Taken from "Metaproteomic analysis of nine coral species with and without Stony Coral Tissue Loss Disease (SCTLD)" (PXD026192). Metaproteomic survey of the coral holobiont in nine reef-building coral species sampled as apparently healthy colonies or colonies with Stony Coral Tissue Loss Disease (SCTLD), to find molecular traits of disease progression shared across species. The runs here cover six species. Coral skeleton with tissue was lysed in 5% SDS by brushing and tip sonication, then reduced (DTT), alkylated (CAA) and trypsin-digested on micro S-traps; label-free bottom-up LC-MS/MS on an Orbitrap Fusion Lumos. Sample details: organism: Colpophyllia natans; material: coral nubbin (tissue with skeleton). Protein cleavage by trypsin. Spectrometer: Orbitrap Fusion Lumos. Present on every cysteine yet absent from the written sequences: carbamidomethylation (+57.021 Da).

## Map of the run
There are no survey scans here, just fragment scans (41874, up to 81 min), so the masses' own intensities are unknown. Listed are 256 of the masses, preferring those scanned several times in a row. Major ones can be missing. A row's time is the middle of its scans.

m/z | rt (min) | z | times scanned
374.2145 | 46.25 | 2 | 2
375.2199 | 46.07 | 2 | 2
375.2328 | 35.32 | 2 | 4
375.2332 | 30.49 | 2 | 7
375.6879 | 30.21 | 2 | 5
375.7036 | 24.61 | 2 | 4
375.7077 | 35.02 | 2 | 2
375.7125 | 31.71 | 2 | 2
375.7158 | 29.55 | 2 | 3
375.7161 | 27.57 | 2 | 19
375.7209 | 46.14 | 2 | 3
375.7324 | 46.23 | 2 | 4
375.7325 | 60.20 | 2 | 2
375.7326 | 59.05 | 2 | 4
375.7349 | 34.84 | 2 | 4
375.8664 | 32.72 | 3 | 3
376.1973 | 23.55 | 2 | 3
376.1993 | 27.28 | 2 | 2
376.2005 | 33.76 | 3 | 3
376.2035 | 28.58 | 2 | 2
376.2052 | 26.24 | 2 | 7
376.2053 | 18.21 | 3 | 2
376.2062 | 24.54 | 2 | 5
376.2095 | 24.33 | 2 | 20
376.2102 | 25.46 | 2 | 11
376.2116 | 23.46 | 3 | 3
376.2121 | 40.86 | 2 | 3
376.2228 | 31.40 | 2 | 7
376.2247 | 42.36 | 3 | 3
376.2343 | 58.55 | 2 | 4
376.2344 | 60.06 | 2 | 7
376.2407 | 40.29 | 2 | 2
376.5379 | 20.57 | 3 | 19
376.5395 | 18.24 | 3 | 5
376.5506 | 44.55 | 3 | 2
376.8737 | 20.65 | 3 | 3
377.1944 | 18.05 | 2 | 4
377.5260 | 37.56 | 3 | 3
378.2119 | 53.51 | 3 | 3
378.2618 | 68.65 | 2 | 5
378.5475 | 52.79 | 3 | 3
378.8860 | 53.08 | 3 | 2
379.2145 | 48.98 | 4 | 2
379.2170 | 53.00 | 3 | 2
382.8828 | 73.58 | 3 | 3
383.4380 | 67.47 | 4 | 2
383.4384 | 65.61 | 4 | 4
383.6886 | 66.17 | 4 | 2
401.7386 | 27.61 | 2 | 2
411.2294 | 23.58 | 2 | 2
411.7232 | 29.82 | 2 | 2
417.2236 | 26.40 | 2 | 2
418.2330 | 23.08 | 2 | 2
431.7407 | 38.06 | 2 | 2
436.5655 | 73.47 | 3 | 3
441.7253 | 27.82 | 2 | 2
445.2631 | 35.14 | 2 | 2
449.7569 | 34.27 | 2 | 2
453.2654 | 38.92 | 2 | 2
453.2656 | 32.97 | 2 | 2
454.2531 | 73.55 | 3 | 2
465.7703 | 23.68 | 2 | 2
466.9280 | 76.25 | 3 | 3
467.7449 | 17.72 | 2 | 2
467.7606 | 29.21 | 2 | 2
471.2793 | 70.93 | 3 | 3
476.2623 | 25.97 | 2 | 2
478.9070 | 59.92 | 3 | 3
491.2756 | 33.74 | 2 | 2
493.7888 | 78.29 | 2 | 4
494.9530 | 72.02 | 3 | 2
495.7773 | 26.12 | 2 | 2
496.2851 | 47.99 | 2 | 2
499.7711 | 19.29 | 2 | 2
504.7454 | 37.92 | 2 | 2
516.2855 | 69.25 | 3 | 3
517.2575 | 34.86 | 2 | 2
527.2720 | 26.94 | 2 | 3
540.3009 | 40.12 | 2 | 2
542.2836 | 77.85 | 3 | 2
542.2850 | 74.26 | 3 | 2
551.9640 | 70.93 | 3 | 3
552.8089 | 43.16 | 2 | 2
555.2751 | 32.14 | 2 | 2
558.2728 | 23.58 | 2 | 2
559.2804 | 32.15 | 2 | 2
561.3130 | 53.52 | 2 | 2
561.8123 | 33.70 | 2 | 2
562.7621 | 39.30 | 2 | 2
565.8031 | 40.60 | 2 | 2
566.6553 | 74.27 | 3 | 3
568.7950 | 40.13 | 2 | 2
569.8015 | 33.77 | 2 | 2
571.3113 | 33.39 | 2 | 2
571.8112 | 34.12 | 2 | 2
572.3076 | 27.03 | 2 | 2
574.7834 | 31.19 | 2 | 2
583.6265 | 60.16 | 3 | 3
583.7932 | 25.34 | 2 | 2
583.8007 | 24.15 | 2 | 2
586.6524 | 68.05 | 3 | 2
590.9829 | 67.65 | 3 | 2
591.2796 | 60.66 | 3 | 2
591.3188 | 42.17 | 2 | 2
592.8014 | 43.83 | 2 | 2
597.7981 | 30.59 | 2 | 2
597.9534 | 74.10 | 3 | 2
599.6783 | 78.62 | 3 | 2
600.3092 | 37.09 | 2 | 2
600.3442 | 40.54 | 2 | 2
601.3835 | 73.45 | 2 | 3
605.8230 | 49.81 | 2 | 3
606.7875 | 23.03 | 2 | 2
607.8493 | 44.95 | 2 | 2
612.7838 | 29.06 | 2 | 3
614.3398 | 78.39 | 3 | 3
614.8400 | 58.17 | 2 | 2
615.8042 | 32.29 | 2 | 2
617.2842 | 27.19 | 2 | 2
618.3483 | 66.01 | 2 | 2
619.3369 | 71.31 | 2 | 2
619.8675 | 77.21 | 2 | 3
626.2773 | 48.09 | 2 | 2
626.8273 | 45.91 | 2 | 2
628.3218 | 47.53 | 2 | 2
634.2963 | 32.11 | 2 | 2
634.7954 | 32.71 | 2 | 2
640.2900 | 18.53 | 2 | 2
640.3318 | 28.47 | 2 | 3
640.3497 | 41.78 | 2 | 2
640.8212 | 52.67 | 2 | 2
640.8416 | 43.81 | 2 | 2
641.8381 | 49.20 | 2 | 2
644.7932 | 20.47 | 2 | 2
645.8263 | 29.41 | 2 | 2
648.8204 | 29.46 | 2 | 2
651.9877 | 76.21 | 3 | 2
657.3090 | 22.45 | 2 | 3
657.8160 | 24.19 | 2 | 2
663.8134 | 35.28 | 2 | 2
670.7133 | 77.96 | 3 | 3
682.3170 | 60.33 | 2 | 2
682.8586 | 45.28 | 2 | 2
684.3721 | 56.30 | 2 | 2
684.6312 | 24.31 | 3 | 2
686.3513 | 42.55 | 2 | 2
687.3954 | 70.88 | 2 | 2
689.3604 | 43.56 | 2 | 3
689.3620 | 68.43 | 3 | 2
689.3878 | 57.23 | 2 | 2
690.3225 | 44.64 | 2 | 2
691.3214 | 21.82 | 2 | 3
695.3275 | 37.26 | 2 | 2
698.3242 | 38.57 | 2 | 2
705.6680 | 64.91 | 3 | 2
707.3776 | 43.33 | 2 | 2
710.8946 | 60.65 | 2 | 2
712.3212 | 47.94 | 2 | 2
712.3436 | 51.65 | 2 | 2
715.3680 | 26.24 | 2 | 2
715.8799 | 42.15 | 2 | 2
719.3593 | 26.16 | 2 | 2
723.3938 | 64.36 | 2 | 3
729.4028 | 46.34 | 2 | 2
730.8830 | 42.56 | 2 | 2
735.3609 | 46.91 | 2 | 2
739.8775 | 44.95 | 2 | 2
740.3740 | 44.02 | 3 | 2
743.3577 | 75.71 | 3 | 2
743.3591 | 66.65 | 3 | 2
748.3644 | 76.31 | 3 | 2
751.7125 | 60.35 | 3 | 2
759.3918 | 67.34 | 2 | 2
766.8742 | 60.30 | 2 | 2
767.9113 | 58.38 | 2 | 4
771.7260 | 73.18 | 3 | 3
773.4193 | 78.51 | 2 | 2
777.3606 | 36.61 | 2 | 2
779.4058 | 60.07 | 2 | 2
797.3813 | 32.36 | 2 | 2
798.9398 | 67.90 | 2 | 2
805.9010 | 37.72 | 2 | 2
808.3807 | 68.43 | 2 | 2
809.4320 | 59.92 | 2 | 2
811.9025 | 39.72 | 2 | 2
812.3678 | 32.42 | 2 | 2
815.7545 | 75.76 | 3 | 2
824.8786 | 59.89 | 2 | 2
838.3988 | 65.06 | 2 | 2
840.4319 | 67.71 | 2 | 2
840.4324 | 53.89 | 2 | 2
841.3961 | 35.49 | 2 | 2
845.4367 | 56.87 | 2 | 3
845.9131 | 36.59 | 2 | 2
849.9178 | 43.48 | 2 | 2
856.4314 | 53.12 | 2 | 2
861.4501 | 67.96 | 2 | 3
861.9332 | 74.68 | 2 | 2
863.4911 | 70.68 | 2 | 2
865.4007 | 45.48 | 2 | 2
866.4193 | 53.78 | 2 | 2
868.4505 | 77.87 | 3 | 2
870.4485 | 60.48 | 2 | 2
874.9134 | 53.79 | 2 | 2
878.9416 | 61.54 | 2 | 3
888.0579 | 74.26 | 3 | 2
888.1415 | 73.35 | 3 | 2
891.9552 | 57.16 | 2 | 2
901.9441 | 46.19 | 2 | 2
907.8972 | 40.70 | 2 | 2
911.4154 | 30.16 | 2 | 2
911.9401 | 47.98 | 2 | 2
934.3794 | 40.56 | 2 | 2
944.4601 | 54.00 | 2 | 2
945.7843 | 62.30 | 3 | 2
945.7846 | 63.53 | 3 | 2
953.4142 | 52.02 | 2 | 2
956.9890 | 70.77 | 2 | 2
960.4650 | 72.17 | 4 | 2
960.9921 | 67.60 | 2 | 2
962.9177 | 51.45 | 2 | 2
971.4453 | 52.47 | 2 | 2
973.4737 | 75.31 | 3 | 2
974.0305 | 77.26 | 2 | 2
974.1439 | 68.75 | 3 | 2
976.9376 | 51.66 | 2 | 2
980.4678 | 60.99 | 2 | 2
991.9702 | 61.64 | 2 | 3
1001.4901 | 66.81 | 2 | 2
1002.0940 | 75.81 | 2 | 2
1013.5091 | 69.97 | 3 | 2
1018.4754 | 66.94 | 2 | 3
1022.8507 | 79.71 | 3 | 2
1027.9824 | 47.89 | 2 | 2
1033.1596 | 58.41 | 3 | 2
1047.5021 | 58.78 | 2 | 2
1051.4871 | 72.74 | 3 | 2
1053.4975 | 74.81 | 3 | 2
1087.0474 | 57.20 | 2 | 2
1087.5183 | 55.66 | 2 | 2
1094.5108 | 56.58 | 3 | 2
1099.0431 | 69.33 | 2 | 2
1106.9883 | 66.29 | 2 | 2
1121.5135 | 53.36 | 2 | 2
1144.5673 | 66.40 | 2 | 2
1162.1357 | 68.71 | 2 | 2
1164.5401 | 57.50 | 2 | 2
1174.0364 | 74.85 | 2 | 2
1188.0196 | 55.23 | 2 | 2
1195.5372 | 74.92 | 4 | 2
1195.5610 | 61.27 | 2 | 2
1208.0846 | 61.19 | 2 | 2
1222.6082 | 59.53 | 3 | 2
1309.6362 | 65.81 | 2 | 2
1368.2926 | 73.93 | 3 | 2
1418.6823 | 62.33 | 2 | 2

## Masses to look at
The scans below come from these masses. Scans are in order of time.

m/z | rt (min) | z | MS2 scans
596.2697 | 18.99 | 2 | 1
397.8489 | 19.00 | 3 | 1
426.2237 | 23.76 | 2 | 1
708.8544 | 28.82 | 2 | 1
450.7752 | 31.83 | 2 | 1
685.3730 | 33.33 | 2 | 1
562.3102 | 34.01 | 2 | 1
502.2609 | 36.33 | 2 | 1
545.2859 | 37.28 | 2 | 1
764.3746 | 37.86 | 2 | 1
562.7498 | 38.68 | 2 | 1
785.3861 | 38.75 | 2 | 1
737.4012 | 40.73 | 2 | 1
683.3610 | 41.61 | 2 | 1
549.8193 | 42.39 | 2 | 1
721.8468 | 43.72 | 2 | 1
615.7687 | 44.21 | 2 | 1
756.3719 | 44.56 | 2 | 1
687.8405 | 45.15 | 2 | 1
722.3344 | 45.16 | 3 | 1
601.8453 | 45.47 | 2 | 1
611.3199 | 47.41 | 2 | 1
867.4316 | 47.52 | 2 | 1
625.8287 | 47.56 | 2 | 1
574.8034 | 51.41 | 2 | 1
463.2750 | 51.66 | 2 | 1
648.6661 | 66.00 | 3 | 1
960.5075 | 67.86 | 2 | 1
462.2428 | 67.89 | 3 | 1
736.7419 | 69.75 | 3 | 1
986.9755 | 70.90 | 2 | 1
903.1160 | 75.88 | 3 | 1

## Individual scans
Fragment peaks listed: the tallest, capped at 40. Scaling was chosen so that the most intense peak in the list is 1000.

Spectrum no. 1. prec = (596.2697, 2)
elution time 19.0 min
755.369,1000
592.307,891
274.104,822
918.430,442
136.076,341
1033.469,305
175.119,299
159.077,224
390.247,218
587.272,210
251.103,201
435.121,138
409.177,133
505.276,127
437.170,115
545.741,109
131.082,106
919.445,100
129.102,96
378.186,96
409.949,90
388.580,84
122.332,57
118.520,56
Match: TGDYYSDSKR
P(correct): 99%
Ions assigned:
a2: 131.082
Imm-Y: 136.076
b2: 159.077
y1: 175.119
int YS: 251.103
b3: 274.104
y6^2: 378.186
y3: 390.247
b4: 437.170
y4: 505.276
y9^2: 545.741
p-18^2: 587.272
y5: 592.307
y6: 755.369
y7: 918.430
y8: 1033.469

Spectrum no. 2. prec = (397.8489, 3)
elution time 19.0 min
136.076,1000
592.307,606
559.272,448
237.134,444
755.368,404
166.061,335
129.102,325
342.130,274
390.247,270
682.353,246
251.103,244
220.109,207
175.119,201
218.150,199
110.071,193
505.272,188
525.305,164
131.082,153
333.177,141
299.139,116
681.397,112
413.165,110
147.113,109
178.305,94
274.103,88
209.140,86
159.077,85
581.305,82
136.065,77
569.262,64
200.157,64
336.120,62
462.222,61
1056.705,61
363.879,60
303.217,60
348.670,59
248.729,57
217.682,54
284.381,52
The same neutral mass as scan 1, at another charge and at about the same time. The peaks in common include that scan's b2, b3, y1, y3, y4, y5 and y6.
Match: TGDYYSDSKR
P(correct): 99%
Ions assigned:
a2: 131.082
Imm-Y: 136.076
b2: 159.077
y1: 175.119
b3: 274.103
y2: 303.217
int GDY: 336.120
y3: 390.247
y4: 505.272
y5: 592.307
y6: 755.368

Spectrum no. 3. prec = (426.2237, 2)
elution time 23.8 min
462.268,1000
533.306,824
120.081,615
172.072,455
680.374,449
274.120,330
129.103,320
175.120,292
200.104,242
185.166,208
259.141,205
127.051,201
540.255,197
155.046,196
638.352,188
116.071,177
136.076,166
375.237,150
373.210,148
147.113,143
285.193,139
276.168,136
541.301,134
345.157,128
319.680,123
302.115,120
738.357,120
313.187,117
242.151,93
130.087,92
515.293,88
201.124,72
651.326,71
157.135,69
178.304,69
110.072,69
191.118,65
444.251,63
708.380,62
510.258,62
Match: GNFASVTR
P(correct): 99%
Ions assigned:
Imm-F: 120.081
b2-17: 155.046
b2: 172.072
y1: 175.120
int VT: 201.124
y2-17: 259.141
y2: 276.168
b3-17: 302.115
y3: 375.237
y4: 462.268
y5-18: 515.293
y5: 533.306
y6: 680.374

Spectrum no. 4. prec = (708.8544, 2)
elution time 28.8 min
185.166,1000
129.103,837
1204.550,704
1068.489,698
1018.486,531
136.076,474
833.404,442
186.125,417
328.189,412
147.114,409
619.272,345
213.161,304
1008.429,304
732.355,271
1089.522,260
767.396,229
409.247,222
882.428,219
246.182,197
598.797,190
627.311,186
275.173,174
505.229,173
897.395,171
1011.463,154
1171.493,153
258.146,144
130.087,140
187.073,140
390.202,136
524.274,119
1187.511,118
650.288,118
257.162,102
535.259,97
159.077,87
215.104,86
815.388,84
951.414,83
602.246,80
Match: no reliable match

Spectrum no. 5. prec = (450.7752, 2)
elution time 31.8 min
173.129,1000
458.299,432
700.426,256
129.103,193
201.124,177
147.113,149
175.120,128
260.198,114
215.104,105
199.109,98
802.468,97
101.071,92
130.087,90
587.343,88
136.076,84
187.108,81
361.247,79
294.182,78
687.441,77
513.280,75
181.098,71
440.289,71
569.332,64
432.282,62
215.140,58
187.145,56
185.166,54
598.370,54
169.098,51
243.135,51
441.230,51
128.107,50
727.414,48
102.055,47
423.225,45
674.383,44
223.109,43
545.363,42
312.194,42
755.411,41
Match: TVLEPTIK
P(correct): 99%
Ions assigned:
Imm-E: 102.055
y1-18: 129.103
y1-17: 130.087
y1: 147.113
a2: 173.129
int PT-18: 181.098
int TI-28: 187.145
int PT: 199.109
b2: 201.124
int TI: 215.140
int LE: 243.135
y2: 260.198
int PTI-18: 294.182
int PTI: 312.194
y3: 361.247
y4-18: 440.289
y4: 458.299
y5-18: 569.332
y5: 587.343
y6: 700.426

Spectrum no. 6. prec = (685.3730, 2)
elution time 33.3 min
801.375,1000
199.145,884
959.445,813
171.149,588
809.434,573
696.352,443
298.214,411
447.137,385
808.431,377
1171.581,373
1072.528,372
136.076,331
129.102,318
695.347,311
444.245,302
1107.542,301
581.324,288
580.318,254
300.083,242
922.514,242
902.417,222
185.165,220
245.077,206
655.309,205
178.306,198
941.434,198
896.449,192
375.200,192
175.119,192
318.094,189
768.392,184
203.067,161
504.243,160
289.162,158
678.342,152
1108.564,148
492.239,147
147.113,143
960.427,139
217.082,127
Match: VVVLGTPAEEGGGGK
P(correct): 99%
Ions assigned:
y1-18: 129.102
y1: 147.113
a2: 171.149
b2: 199.145
b3: 298.214
y5: 375.200
y6: 504.243
y9: 801.375
y10: 902.417
y11-18: 941.434
y11: 959.445
y12: 1072.528
Apparently also in the isolation window: VVGAM[+15.9949]QLYSTER, charge 2, m/z 685.35; its peaks: y1 175.119, y4 492.239, y5 655.309, y6 768.392, y7 896.449

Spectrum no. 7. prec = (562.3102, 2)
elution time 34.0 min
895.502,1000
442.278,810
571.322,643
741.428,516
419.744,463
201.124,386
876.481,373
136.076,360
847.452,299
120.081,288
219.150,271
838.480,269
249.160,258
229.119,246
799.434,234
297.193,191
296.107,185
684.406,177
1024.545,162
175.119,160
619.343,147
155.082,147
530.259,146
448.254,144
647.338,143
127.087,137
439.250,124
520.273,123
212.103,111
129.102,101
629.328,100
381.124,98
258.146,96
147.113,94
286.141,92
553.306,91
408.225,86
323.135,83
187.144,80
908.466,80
Match: VEGPGIEPGVR[+14.0157]
P(correct): 20%
Competing matches: VEGPGIE[+14.0157]PGVR (20%); other (60%)
Ions assigned for the first candidate:
int GP-28: 127.087
int GP: 155.082
a2: 201.124
int GPG: 212.103
b2: 229.119
a3: 258.146
b3: 286.141
y8^2: 419.744
y9-18^2: 439.250
y4: 442.278
y9^2: 448.254
y5: 571.322
y6: 684.406
y7: 741.428
y8: 838.480
y9: 895.502
y10: 1024.545

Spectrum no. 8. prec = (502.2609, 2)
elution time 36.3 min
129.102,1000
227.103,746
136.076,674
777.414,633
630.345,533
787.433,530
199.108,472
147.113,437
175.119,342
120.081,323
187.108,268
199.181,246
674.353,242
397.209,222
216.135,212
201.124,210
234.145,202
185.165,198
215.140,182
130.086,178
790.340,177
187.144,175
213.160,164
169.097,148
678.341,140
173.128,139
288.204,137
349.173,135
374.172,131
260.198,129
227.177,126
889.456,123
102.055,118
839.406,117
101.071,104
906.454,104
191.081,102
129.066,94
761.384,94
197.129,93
Match: PEFPAIDSK
P(correct): 99%
Ions assigned:
Imm-E: 102.055
Imm-F: 120.081
y1-18: 129.102
y1-17: 130.086
y1: 147.113
int PA: 169.097
a2: 199.108
y2-18: 216.135
b2: 227.103
y2: 234.145
y3: 349.173
b3: 374.172
int PAID: 397.209
y6: 630.345
y7: 777.414
y8: 906.454

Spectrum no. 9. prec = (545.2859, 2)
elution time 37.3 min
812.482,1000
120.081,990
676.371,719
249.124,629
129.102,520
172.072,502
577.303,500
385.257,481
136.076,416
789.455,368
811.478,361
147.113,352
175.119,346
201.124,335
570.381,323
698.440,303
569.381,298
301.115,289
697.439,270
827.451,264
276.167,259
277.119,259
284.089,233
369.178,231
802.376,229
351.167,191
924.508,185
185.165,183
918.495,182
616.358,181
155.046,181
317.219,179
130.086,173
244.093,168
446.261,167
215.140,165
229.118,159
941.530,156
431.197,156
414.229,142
Match: GNELVMEAVK
P(correct): 99%
Ions assigned:
y1-18: 129.102
y1-17: 130.086
y1: 147.113
b2-17: 155.046
b2: 172.072
b3-17: 284.089
b3: 301.115
y3: 317.219
int VMEA: 431.197
y4: 446.261
y5: 577.303
y6: 676.371
y7: 789.455
y8: 918.495

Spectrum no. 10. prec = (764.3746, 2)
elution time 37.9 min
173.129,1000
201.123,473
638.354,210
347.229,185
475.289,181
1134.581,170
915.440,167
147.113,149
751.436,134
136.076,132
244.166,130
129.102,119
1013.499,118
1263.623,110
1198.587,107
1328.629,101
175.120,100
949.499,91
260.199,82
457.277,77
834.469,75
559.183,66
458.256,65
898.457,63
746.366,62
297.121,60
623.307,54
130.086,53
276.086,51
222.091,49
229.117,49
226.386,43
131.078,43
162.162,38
Match: TVEGQDM[+15.9949]LYQSLK
P(correct): 99%
Ions assigned:
y1-18: 129.102
y1-17: 130.086
Imm-Y: 136.076
y1: 147.113
a2: 173.129
b2: 201.123
int VE: 229.117
y2: 260.199
y3: 347.229
y4-18: 457.277
y4-17: 458.256
y4: 475.289
y5: 638.354
y6: 751.436
y7-64: 834.469
y8-64: 949.499
y8: 1013.499
y10-64: 1134.581
y10: 1198.587
y11-64: 1263.623

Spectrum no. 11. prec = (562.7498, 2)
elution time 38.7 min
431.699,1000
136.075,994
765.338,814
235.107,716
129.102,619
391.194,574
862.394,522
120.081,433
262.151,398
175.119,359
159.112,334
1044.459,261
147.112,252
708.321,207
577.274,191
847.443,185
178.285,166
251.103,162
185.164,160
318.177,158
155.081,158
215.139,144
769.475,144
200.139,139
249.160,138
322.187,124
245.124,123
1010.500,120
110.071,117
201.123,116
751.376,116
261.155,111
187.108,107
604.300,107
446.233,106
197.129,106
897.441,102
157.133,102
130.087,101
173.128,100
Match: DFPGMMQGGGK
P(correct): 99%
Ions assigned:
Imm-F: 120.081
y1-18: 129.102
y1-17: 130.087
y1: 147.112
int PG: 155.081
y2-17: 187.108
a2: 235.107
y3: 261.155
y4: 318.177
y9^2: 431.699
y5: 446.233
y6: 577.274
y7: 708.321
y8: 765.338
y9: 862.394

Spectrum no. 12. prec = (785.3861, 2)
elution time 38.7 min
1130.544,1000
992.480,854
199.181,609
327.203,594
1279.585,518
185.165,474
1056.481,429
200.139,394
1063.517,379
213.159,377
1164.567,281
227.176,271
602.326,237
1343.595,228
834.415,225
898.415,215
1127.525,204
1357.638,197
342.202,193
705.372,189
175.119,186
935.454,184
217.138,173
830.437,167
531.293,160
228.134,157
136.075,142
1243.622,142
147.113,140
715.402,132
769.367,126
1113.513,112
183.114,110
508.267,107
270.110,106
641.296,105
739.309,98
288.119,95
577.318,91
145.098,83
Match: ILDTAGTEQFTAM[+15.9949]R
P(correct): 99%
Ions assigned:
y1: 175.119
a2: 199.181
b2: 227.176
int DTA-18: 270.110
int DTA: 288.119
b3: 342.202
y6-64: 705.372
y6: 769.367
y7-64: 834.415
y7: 898.415
y8-64: 935.454
y9-64: 992.480
y9: 1056.481
y10-64: 1063.517
y10: 1127.525
y11-64: 1164.567
y12: 1343.595

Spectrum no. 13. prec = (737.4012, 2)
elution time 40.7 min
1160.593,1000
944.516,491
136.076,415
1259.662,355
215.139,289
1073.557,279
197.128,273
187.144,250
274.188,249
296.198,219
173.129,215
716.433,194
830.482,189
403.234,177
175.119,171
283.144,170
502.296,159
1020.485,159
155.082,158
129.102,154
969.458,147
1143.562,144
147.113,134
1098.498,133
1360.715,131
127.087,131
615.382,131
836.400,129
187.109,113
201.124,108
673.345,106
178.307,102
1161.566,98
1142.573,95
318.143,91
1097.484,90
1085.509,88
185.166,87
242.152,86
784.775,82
Match: ITVSENNTLVEVR
P(correct): 99%
Ions assigned:
int TV-28: 173.129
y1: 175.119
int VS: 187.109
a2: 187.144
b2-18: 197.128
int TV: 201.124
b2: 215.139
y2: 274.188
b3-18: 296.198
y3: 403.234
y4: 502.296
y5: 615.382
y6: 716.433
y7: 830.482
y8: 944.516
y9: 1073.557
y10-18: 1142.573
y10-17: 1143.562
y10: 1160.593
y11: 1259.662
y12: 1360.715

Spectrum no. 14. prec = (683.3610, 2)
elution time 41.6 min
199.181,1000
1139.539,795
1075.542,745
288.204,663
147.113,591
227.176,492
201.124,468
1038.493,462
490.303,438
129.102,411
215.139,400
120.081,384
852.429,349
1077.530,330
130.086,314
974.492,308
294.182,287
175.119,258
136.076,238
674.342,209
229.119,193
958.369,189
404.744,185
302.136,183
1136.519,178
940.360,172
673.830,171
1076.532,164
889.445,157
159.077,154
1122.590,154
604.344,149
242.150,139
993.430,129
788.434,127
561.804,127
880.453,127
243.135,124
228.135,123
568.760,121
Match: ILTGETM[+15.9949]NPFVK
P(correct): 99%
Ions assigned:
Imm-F: 120.081
y1-18: 129.102
y1-17: 130.086
y1: 147.113
int TG: 159.077
a2: 199.181
int LT: 215.139
b2: 227.176
y4: 490.303
y5: 604.344
y7-64: 788.434
y7: 852.429
y9-64: 974.492
y9: 1038.493
y10-64: 1075.542
y10: 1139.539

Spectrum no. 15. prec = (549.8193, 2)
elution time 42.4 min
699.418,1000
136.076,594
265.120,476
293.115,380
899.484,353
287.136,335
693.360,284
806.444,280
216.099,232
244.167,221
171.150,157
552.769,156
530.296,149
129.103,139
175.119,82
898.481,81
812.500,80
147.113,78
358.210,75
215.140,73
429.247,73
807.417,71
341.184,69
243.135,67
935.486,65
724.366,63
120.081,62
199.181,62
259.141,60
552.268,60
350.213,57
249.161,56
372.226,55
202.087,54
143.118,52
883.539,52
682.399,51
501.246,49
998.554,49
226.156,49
Match: SGAAIPSILNR
P(correct): 90%
Ions assigned:
y1: 175.119
b3: 216.099
a4: 259.141
b4: 287.136
y6^2: 350.213
y6: 699.418
y7: 812.500
y8: 883.539

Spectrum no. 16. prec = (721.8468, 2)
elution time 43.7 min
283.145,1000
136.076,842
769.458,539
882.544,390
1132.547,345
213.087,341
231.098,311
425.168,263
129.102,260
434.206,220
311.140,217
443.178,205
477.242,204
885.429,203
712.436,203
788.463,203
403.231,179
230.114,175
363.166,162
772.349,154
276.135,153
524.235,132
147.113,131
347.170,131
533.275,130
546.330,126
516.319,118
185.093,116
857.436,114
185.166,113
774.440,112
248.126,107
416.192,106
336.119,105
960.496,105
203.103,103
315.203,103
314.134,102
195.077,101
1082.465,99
Match: FYGDADLDKGIQT
P(correct): 99%
Ions assigned:
Imm-Y: 136.076
y2-18: 230.114
y2-17: 231.098
y2: 248.126
a2: 283.145
b2: 311.140
int YGD: 336.119
y5: 546.330
y7: 774.440
y9: 960.496
b10: 1082.465
y11: 1132.547

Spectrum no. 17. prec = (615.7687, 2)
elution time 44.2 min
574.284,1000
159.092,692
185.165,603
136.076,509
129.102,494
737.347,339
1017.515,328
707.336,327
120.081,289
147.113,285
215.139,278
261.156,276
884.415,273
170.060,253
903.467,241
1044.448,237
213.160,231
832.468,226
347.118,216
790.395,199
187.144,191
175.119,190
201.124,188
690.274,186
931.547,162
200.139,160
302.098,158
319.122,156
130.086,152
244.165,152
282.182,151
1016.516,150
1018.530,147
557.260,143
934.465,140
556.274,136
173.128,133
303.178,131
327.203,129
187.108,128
Match: WCFYPTDNK
P(correct): 99%
Ions assigned:
Imm-F: 120.081
y1-18: 129.102
y1-17: 130.086
Imm-Y: 136.076
y1: 147.113
Imm-W: 159.092
y2: 261.156
a2: 319.122
b2: 347.118
y5-18: 556.274
y5-17: 557.260
y5: 574.284
y6: 737.347
y7: 884.415
y8: 1044.448

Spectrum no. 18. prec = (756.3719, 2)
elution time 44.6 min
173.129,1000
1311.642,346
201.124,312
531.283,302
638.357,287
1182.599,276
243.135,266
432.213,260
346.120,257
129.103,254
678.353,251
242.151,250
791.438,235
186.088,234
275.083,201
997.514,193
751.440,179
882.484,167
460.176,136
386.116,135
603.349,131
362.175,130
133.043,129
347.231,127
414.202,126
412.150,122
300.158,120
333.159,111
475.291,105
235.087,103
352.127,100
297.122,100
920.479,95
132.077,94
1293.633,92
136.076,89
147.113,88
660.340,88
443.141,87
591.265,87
Relative to scan 10, the neutral mass is about 16.01 Da lighter. Shared peaks include that scan's b2, y1, y3, y4, y5 and y6. Moved by the same mass: scan 10's y8 to 997.514, y10 to 1182.599.
Match: TVEGQDMLYQSLK
P(correct): 90%
Ions assigned:
y1-18: 129.103
Imm-Y: 136.076
y1: 147.113
a2: 173.129
int GQ: 186.088
b2: 201.124
y3: 347.231
int VEGQ: 414.202
y4: 475.291
y5: 638.357
y6: 751.440
y7: 882.484
y8: 997.514
y10: 1182.599
y11-18: 1293.633
y11: 1311.642

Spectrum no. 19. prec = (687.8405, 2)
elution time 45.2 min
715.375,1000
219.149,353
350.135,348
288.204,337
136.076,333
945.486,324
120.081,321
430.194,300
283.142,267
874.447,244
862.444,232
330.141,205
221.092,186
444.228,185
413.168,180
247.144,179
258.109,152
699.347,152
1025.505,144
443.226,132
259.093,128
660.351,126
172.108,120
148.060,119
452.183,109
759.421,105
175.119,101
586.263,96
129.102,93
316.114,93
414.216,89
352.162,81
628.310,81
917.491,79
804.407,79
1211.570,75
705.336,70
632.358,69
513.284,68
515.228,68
Match: FVIYHVDAPGQE
P(correct): 99%
Ions assigned:
Imm-F: 120.081
Imm-Y: 136.076
y1: 148.060
a2: 219.149
b2: 247.144
y2-18: 258.109
y2-17: 259.093
int PGQ: 283.142
y3-17: 316.114
int HVD: 352.162
y4-17: 413.168
int IYH: 414.216
y4: 430.194
int VIYH: 513.284
int YHVD: 515.228
a5: 632.358
b5: 660.351
b6: 759.421
b7: 874.447
a8: 917.491
b8: 945.486

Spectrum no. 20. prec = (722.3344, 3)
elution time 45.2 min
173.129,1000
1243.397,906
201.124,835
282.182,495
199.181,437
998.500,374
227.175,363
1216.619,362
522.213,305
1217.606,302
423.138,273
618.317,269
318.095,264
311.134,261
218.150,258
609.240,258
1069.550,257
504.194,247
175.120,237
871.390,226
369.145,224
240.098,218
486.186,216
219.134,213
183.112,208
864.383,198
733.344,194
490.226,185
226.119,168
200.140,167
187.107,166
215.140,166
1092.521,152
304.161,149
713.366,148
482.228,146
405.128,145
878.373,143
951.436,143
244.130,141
Match: [-17.0265]-QQALDDKYQDLMDKGEER
P(correct): 99%
Ions assigned:
y1: 175.120
b2: 240.098
y2: 304.161
b3: 311.134
y4: 490.226
b5-17: 522.213
y5: 618.317
y6: 733.344
y7: 864.383
y14^2: 871.390
y9: 1092.521

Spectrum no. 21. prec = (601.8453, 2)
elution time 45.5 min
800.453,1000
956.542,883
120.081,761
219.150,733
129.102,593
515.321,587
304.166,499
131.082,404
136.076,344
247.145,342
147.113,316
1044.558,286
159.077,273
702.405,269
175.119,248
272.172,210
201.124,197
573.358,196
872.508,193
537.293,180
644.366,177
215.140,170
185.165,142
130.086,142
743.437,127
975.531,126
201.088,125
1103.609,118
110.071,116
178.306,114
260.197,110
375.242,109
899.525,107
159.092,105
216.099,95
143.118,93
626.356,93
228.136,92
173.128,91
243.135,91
Match: not identified

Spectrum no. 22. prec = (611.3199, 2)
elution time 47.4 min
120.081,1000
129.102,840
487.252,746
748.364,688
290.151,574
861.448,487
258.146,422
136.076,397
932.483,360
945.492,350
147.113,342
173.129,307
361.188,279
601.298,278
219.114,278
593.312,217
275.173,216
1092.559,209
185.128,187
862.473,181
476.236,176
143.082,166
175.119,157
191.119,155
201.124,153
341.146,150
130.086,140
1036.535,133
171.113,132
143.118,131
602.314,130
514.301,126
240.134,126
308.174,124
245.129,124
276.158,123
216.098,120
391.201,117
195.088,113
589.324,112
Match: AAFAIFNPDQK
P(correct): 99%
Ions assigned:
Imm-F: 120.081
y1-18: 129.102
y1-17: 130.086
b2: 143.082
y1: 147.113
int AI: 185.128
int AF-28: 191.119
int AF: 219.114
y2-17: 258.146
y2: 275.173
b3: 290.151
int PDQ: 341.146
b4: 361.188
y4: 487.252
y5: 601.298
p-18^2: 602.314
y6: 748.364
y7: 861.448
y8: 932.483

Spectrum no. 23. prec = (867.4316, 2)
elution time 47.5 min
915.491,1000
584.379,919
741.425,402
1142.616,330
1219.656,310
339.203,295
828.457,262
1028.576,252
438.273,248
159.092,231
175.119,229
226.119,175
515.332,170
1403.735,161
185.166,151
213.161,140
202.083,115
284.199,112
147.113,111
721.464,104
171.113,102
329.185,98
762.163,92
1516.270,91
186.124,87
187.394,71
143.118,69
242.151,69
Match: SNEGGFNISSPEGALVR
P(correct): 99%
Ions assigned:
y1: 175.119
int LV-28: 185.166
b2: 202.083
int LV: 213.161
int GAL: 242.151
int ALV: 284.199
y5: 515.332
y7: 741.425
y8: 828.457
y9: 915.491
y10: 1028.576
y11: 1142.616
y14: 1403.735

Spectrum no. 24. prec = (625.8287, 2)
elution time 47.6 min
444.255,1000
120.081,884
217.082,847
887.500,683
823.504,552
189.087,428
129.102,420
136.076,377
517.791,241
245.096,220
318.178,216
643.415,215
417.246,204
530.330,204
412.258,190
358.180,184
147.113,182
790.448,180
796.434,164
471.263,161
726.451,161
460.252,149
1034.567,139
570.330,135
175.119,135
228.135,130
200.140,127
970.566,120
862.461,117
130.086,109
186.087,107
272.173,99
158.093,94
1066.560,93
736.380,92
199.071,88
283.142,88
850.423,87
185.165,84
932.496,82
Match: SEFPM[+15.9949]ILVGNK
P(correct): 99%
Ions assigned:
Imm-F: 120.081
y1-18: 129.102
y1-17: 130.086
y1: 147.113
a2: 189.087
b2-18: 199.071
b2: 217.082
int PM[+15.9949]: 245.096
y3: 318.178
int PM[+15.9949]I: 358.180
y8-64^2: 412.258
y4: 417.246
y8^2: 444.255
int PM[+15.9949]IL: 471.263
y9^2: 517.791
y5: 530.330
int PM[+15.9949]ILV: 570.330
y6: 643.415
y7-64: 726.451
y7: 790.448
y8-64: 823.504
y8: 887.500
y9: 1034.567

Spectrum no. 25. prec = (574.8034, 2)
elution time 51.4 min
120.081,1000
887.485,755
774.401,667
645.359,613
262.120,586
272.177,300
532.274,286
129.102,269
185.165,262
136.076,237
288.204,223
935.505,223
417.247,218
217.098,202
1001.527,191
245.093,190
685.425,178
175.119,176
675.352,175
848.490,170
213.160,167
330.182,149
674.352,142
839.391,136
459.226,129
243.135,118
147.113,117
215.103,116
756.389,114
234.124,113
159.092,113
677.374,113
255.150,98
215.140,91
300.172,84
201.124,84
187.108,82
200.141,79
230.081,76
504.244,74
Match: FNLEIDEIR
P(correct): 99%
Ions assigned:
Imm-F: 120.081
y1: 175.119
int LE-28: 215.140
a2: 234.124
int LE: 243.135
b2-17: 245.093
b2: 262.120
y2: 288.204
y3: 417.247
b4: 504.244
y4: 532.274
y5: 645.359
y6-18: 756.389
y6: 774.401
y7: 887.485
y8: 1001.527

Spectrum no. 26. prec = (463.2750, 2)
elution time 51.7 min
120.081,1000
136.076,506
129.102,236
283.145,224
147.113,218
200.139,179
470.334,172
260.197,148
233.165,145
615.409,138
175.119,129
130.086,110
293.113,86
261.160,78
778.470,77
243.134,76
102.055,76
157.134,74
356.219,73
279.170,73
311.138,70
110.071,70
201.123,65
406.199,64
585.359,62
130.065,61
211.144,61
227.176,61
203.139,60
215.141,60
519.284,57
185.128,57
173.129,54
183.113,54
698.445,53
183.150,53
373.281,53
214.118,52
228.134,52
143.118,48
Match: FYELILK
P(correct): 40%
Competing matches: FYELLIK (40%); other (20%)
Ions assigned for the first candidate:
Imm-E: 102.055
Imm-F: 120.081
y1-18: 129.102
y1-17: 130.086
Imm-Y: 136.076
y1: 147.113
int EL-28: 215.141
int LI: 227.176
int EL: 243.134
y2: 260.197
a2: 283.145
int YE: 293.113
b2: 311.138
int ELI: 356.219
y3: 373.281
int YEL: 406.199
int YELI: 519.284
y5: 615.409
y6: 778.470

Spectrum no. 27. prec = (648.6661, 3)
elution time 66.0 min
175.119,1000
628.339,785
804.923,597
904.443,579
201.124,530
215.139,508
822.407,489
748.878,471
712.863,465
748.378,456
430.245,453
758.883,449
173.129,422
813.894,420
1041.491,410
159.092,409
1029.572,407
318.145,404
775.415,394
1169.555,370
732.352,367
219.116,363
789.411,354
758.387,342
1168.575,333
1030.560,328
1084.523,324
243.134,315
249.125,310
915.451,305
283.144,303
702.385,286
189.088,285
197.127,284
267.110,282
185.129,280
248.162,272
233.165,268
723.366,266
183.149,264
Match: STFLAALAQHDSPVTSE[+14.0157]R
P(correct): 80%
Competing matches: other (20%)
Ions assigned:
y1: 175.119
b2: 189.088
b3-18: 318.145
y6: 702.385
y13^2: 712.863
y14^2: 748.378
y14^2+i: 748.878
y7: 789.411
y15^2: 804.923
y8: 904.443
y9: 1041.491
y10: 1169.555

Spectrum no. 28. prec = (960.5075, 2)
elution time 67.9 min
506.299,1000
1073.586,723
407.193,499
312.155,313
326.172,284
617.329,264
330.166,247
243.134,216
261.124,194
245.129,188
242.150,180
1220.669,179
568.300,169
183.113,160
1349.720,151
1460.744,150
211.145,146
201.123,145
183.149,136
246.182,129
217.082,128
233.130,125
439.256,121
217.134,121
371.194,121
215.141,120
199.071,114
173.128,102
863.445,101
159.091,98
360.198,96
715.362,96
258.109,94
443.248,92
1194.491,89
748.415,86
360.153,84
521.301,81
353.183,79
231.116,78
Match: LSELQEFPIDLEPYVK
P(correct): 99%
Ions assigned:
a2: 173.128
b2-18: 183.113
int PI-28: 183.149
int SE-18: 199.071
b2: 201.123
int PI: 211.145
int EL-28: 215.141
int SE: 217.082
int FP-28: 217.134
int PY-28: 233.130
int LQ: 242.150
int EL: 243.134
int FP: 245.129
y2: 246.182
int QE: 258.109
int PY: 261.124
b3-18: 312.155
int PID: 326.172
b3: 330.166
int ELQ-18: 353.183
int ELQ: 371.194
int PIDL: 439.256
b4: 443.248
y4: 506.299
int PIDLE: 568.300
y5-18: 617.329
y6: 748.415
y7: 863.445
y9: 1073.586
y10: 1220.669
y11: 1349.720
y12-17: 1460.744

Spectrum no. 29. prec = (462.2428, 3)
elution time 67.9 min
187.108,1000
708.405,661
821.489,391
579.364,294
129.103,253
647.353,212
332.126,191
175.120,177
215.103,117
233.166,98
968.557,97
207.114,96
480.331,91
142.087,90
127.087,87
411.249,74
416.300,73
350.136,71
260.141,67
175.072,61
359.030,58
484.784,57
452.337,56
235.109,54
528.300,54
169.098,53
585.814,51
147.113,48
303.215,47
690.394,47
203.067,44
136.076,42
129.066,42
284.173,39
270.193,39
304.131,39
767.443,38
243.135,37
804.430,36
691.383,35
Match: not identified

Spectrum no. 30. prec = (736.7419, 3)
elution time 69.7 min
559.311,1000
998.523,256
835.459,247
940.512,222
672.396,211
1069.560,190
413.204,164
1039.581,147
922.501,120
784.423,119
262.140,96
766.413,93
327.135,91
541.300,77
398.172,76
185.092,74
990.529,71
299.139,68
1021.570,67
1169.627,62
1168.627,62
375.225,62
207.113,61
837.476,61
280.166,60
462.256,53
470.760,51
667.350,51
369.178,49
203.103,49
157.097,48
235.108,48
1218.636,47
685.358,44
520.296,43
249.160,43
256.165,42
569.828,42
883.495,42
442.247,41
Match: no confident match

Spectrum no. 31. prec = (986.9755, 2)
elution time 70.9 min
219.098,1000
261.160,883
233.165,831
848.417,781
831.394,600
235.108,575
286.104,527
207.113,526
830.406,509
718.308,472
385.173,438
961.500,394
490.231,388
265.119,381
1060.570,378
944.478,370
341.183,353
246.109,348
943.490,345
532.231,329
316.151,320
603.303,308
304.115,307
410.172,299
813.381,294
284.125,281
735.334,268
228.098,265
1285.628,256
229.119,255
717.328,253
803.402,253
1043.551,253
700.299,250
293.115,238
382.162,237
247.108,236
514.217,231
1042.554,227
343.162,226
Match: SGTIFDNILVTDSVEYAE
P(correct): 90%
Ions assigned:
int YA-28: 207.113
y2: 219.098
b3-18: 228.098
int VE: 229.119
int IF-28: 233.165
int YA: 235.108
b3: 246.109
int IF: 261.160
int EY-28: 265.119
int TDS-18: 286.104
int EY: 293.115
int TDS: 304.115
int VTD: 316.151
b4-18: 341.183
int DNI: 343.162
y3: 382.162
int IFDN: 490.231
b7-18: 717.328
b7-17: 718.308
b7: 735.334
b8-18: 830.406
b8-17: 831.394
b8: 848.417
b9-18: 943.490
b9-17: 944.478
b9: 961.500
b10-18: 1042.554
b10-17: 1043.551
b10: 1060.570

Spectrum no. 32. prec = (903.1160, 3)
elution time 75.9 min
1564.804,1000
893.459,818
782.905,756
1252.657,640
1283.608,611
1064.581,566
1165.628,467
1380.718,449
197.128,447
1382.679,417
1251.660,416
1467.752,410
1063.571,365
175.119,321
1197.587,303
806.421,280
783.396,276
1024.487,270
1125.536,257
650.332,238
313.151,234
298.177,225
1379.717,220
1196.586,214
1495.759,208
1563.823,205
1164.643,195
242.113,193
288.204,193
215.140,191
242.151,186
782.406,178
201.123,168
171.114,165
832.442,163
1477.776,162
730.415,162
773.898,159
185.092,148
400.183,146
Match: LANPTYGDLNH[+15.9949]LVSATMSGVTTCLR
P(correct): 50%
Competing matches: LANP[+15.9949]TYGDLNHLVSATMSGVTTCLR (40%)
Ions assigned for the first candidate:
y1: 175.119
int VT: 201.123
y2: 288.204
int NPT: 313.151
int GDLN: 400.183
y5: 650.332
b15-18^2: 782.905
b15-17^2: 783.396
y7: 806.421
y8: 893.459
y9: 1024.487
y10: 1125.536
y11: 1196.586
y11+i: 1197.587
y12: 1283.608
y13: 1382.679
y14-18: 1477.776
y14: 1495.759
b15-18: 1564.804

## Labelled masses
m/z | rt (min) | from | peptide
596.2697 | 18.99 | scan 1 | TGDYYSDSKR
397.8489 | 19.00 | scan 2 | TGDYYSDSKR
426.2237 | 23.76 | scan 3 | GNFASVTR
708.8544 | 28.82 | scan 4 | unassigned
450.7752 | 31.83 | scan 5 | TVLEPTIK
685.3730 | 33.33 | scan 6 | VVVLGTPAEEGGGGK
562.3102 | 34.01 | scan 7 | VEGPGIEPGVR[+14.0157] (only a guess)
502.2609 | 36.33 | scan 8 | PEFPAIDSK
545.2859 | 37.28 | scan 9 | GNELVMEAVK
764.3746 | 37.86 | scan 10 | TVEGQDM[+15.9949]LYQSLK
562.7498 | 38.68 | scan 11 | DFPGMMQGGGK
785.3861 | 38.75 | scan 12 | ILDTAGTEQFTAM[+15.9949]R
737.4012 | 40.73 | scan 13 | ITVSENNTLVEVR
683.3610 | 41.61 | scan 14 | ILTGETM[+15.9949]NPFVK
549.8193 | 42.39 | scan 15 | SGAAIPSILNR
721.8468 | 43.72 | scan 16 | FYGDADLDKGIQT
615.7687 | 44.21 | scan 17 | WCFYPTDNK
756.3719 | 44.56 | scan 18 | TVEGQDMLYQSLK
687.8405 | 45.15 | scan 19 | FVIYHVDAPGQE
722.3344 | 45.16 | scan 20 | [-17.0265]-QQALDDKYQDLMDKGEER
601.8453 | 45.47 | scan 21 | unassigned
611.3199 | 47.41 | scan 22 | AAFAIFNPDQK
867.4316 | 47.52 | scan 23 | SNEGGFNISSPEGALVR
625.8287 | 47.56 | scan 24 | SEFPM[+15.9949]ILVGNK
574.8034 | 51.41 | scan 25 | FNLEIDEIR
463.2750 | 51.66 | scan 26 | FYELILK (I or L uncertain)
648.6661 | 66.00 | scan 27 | STFLAALAQHDSPVTSE[+14.0157]R (uncertain)
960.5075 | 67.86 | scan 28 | LSELQEFPIDLEPYVK
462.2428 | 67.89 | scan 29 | unassigned
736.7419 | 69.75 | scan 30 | unassigned
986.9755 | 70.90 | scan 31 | SGTIFDNILVTDSVEYAE
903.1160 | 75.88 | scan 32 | LANPTYGDLNH[+15.9949]LVSATMSGVTTCLR (site uncertain)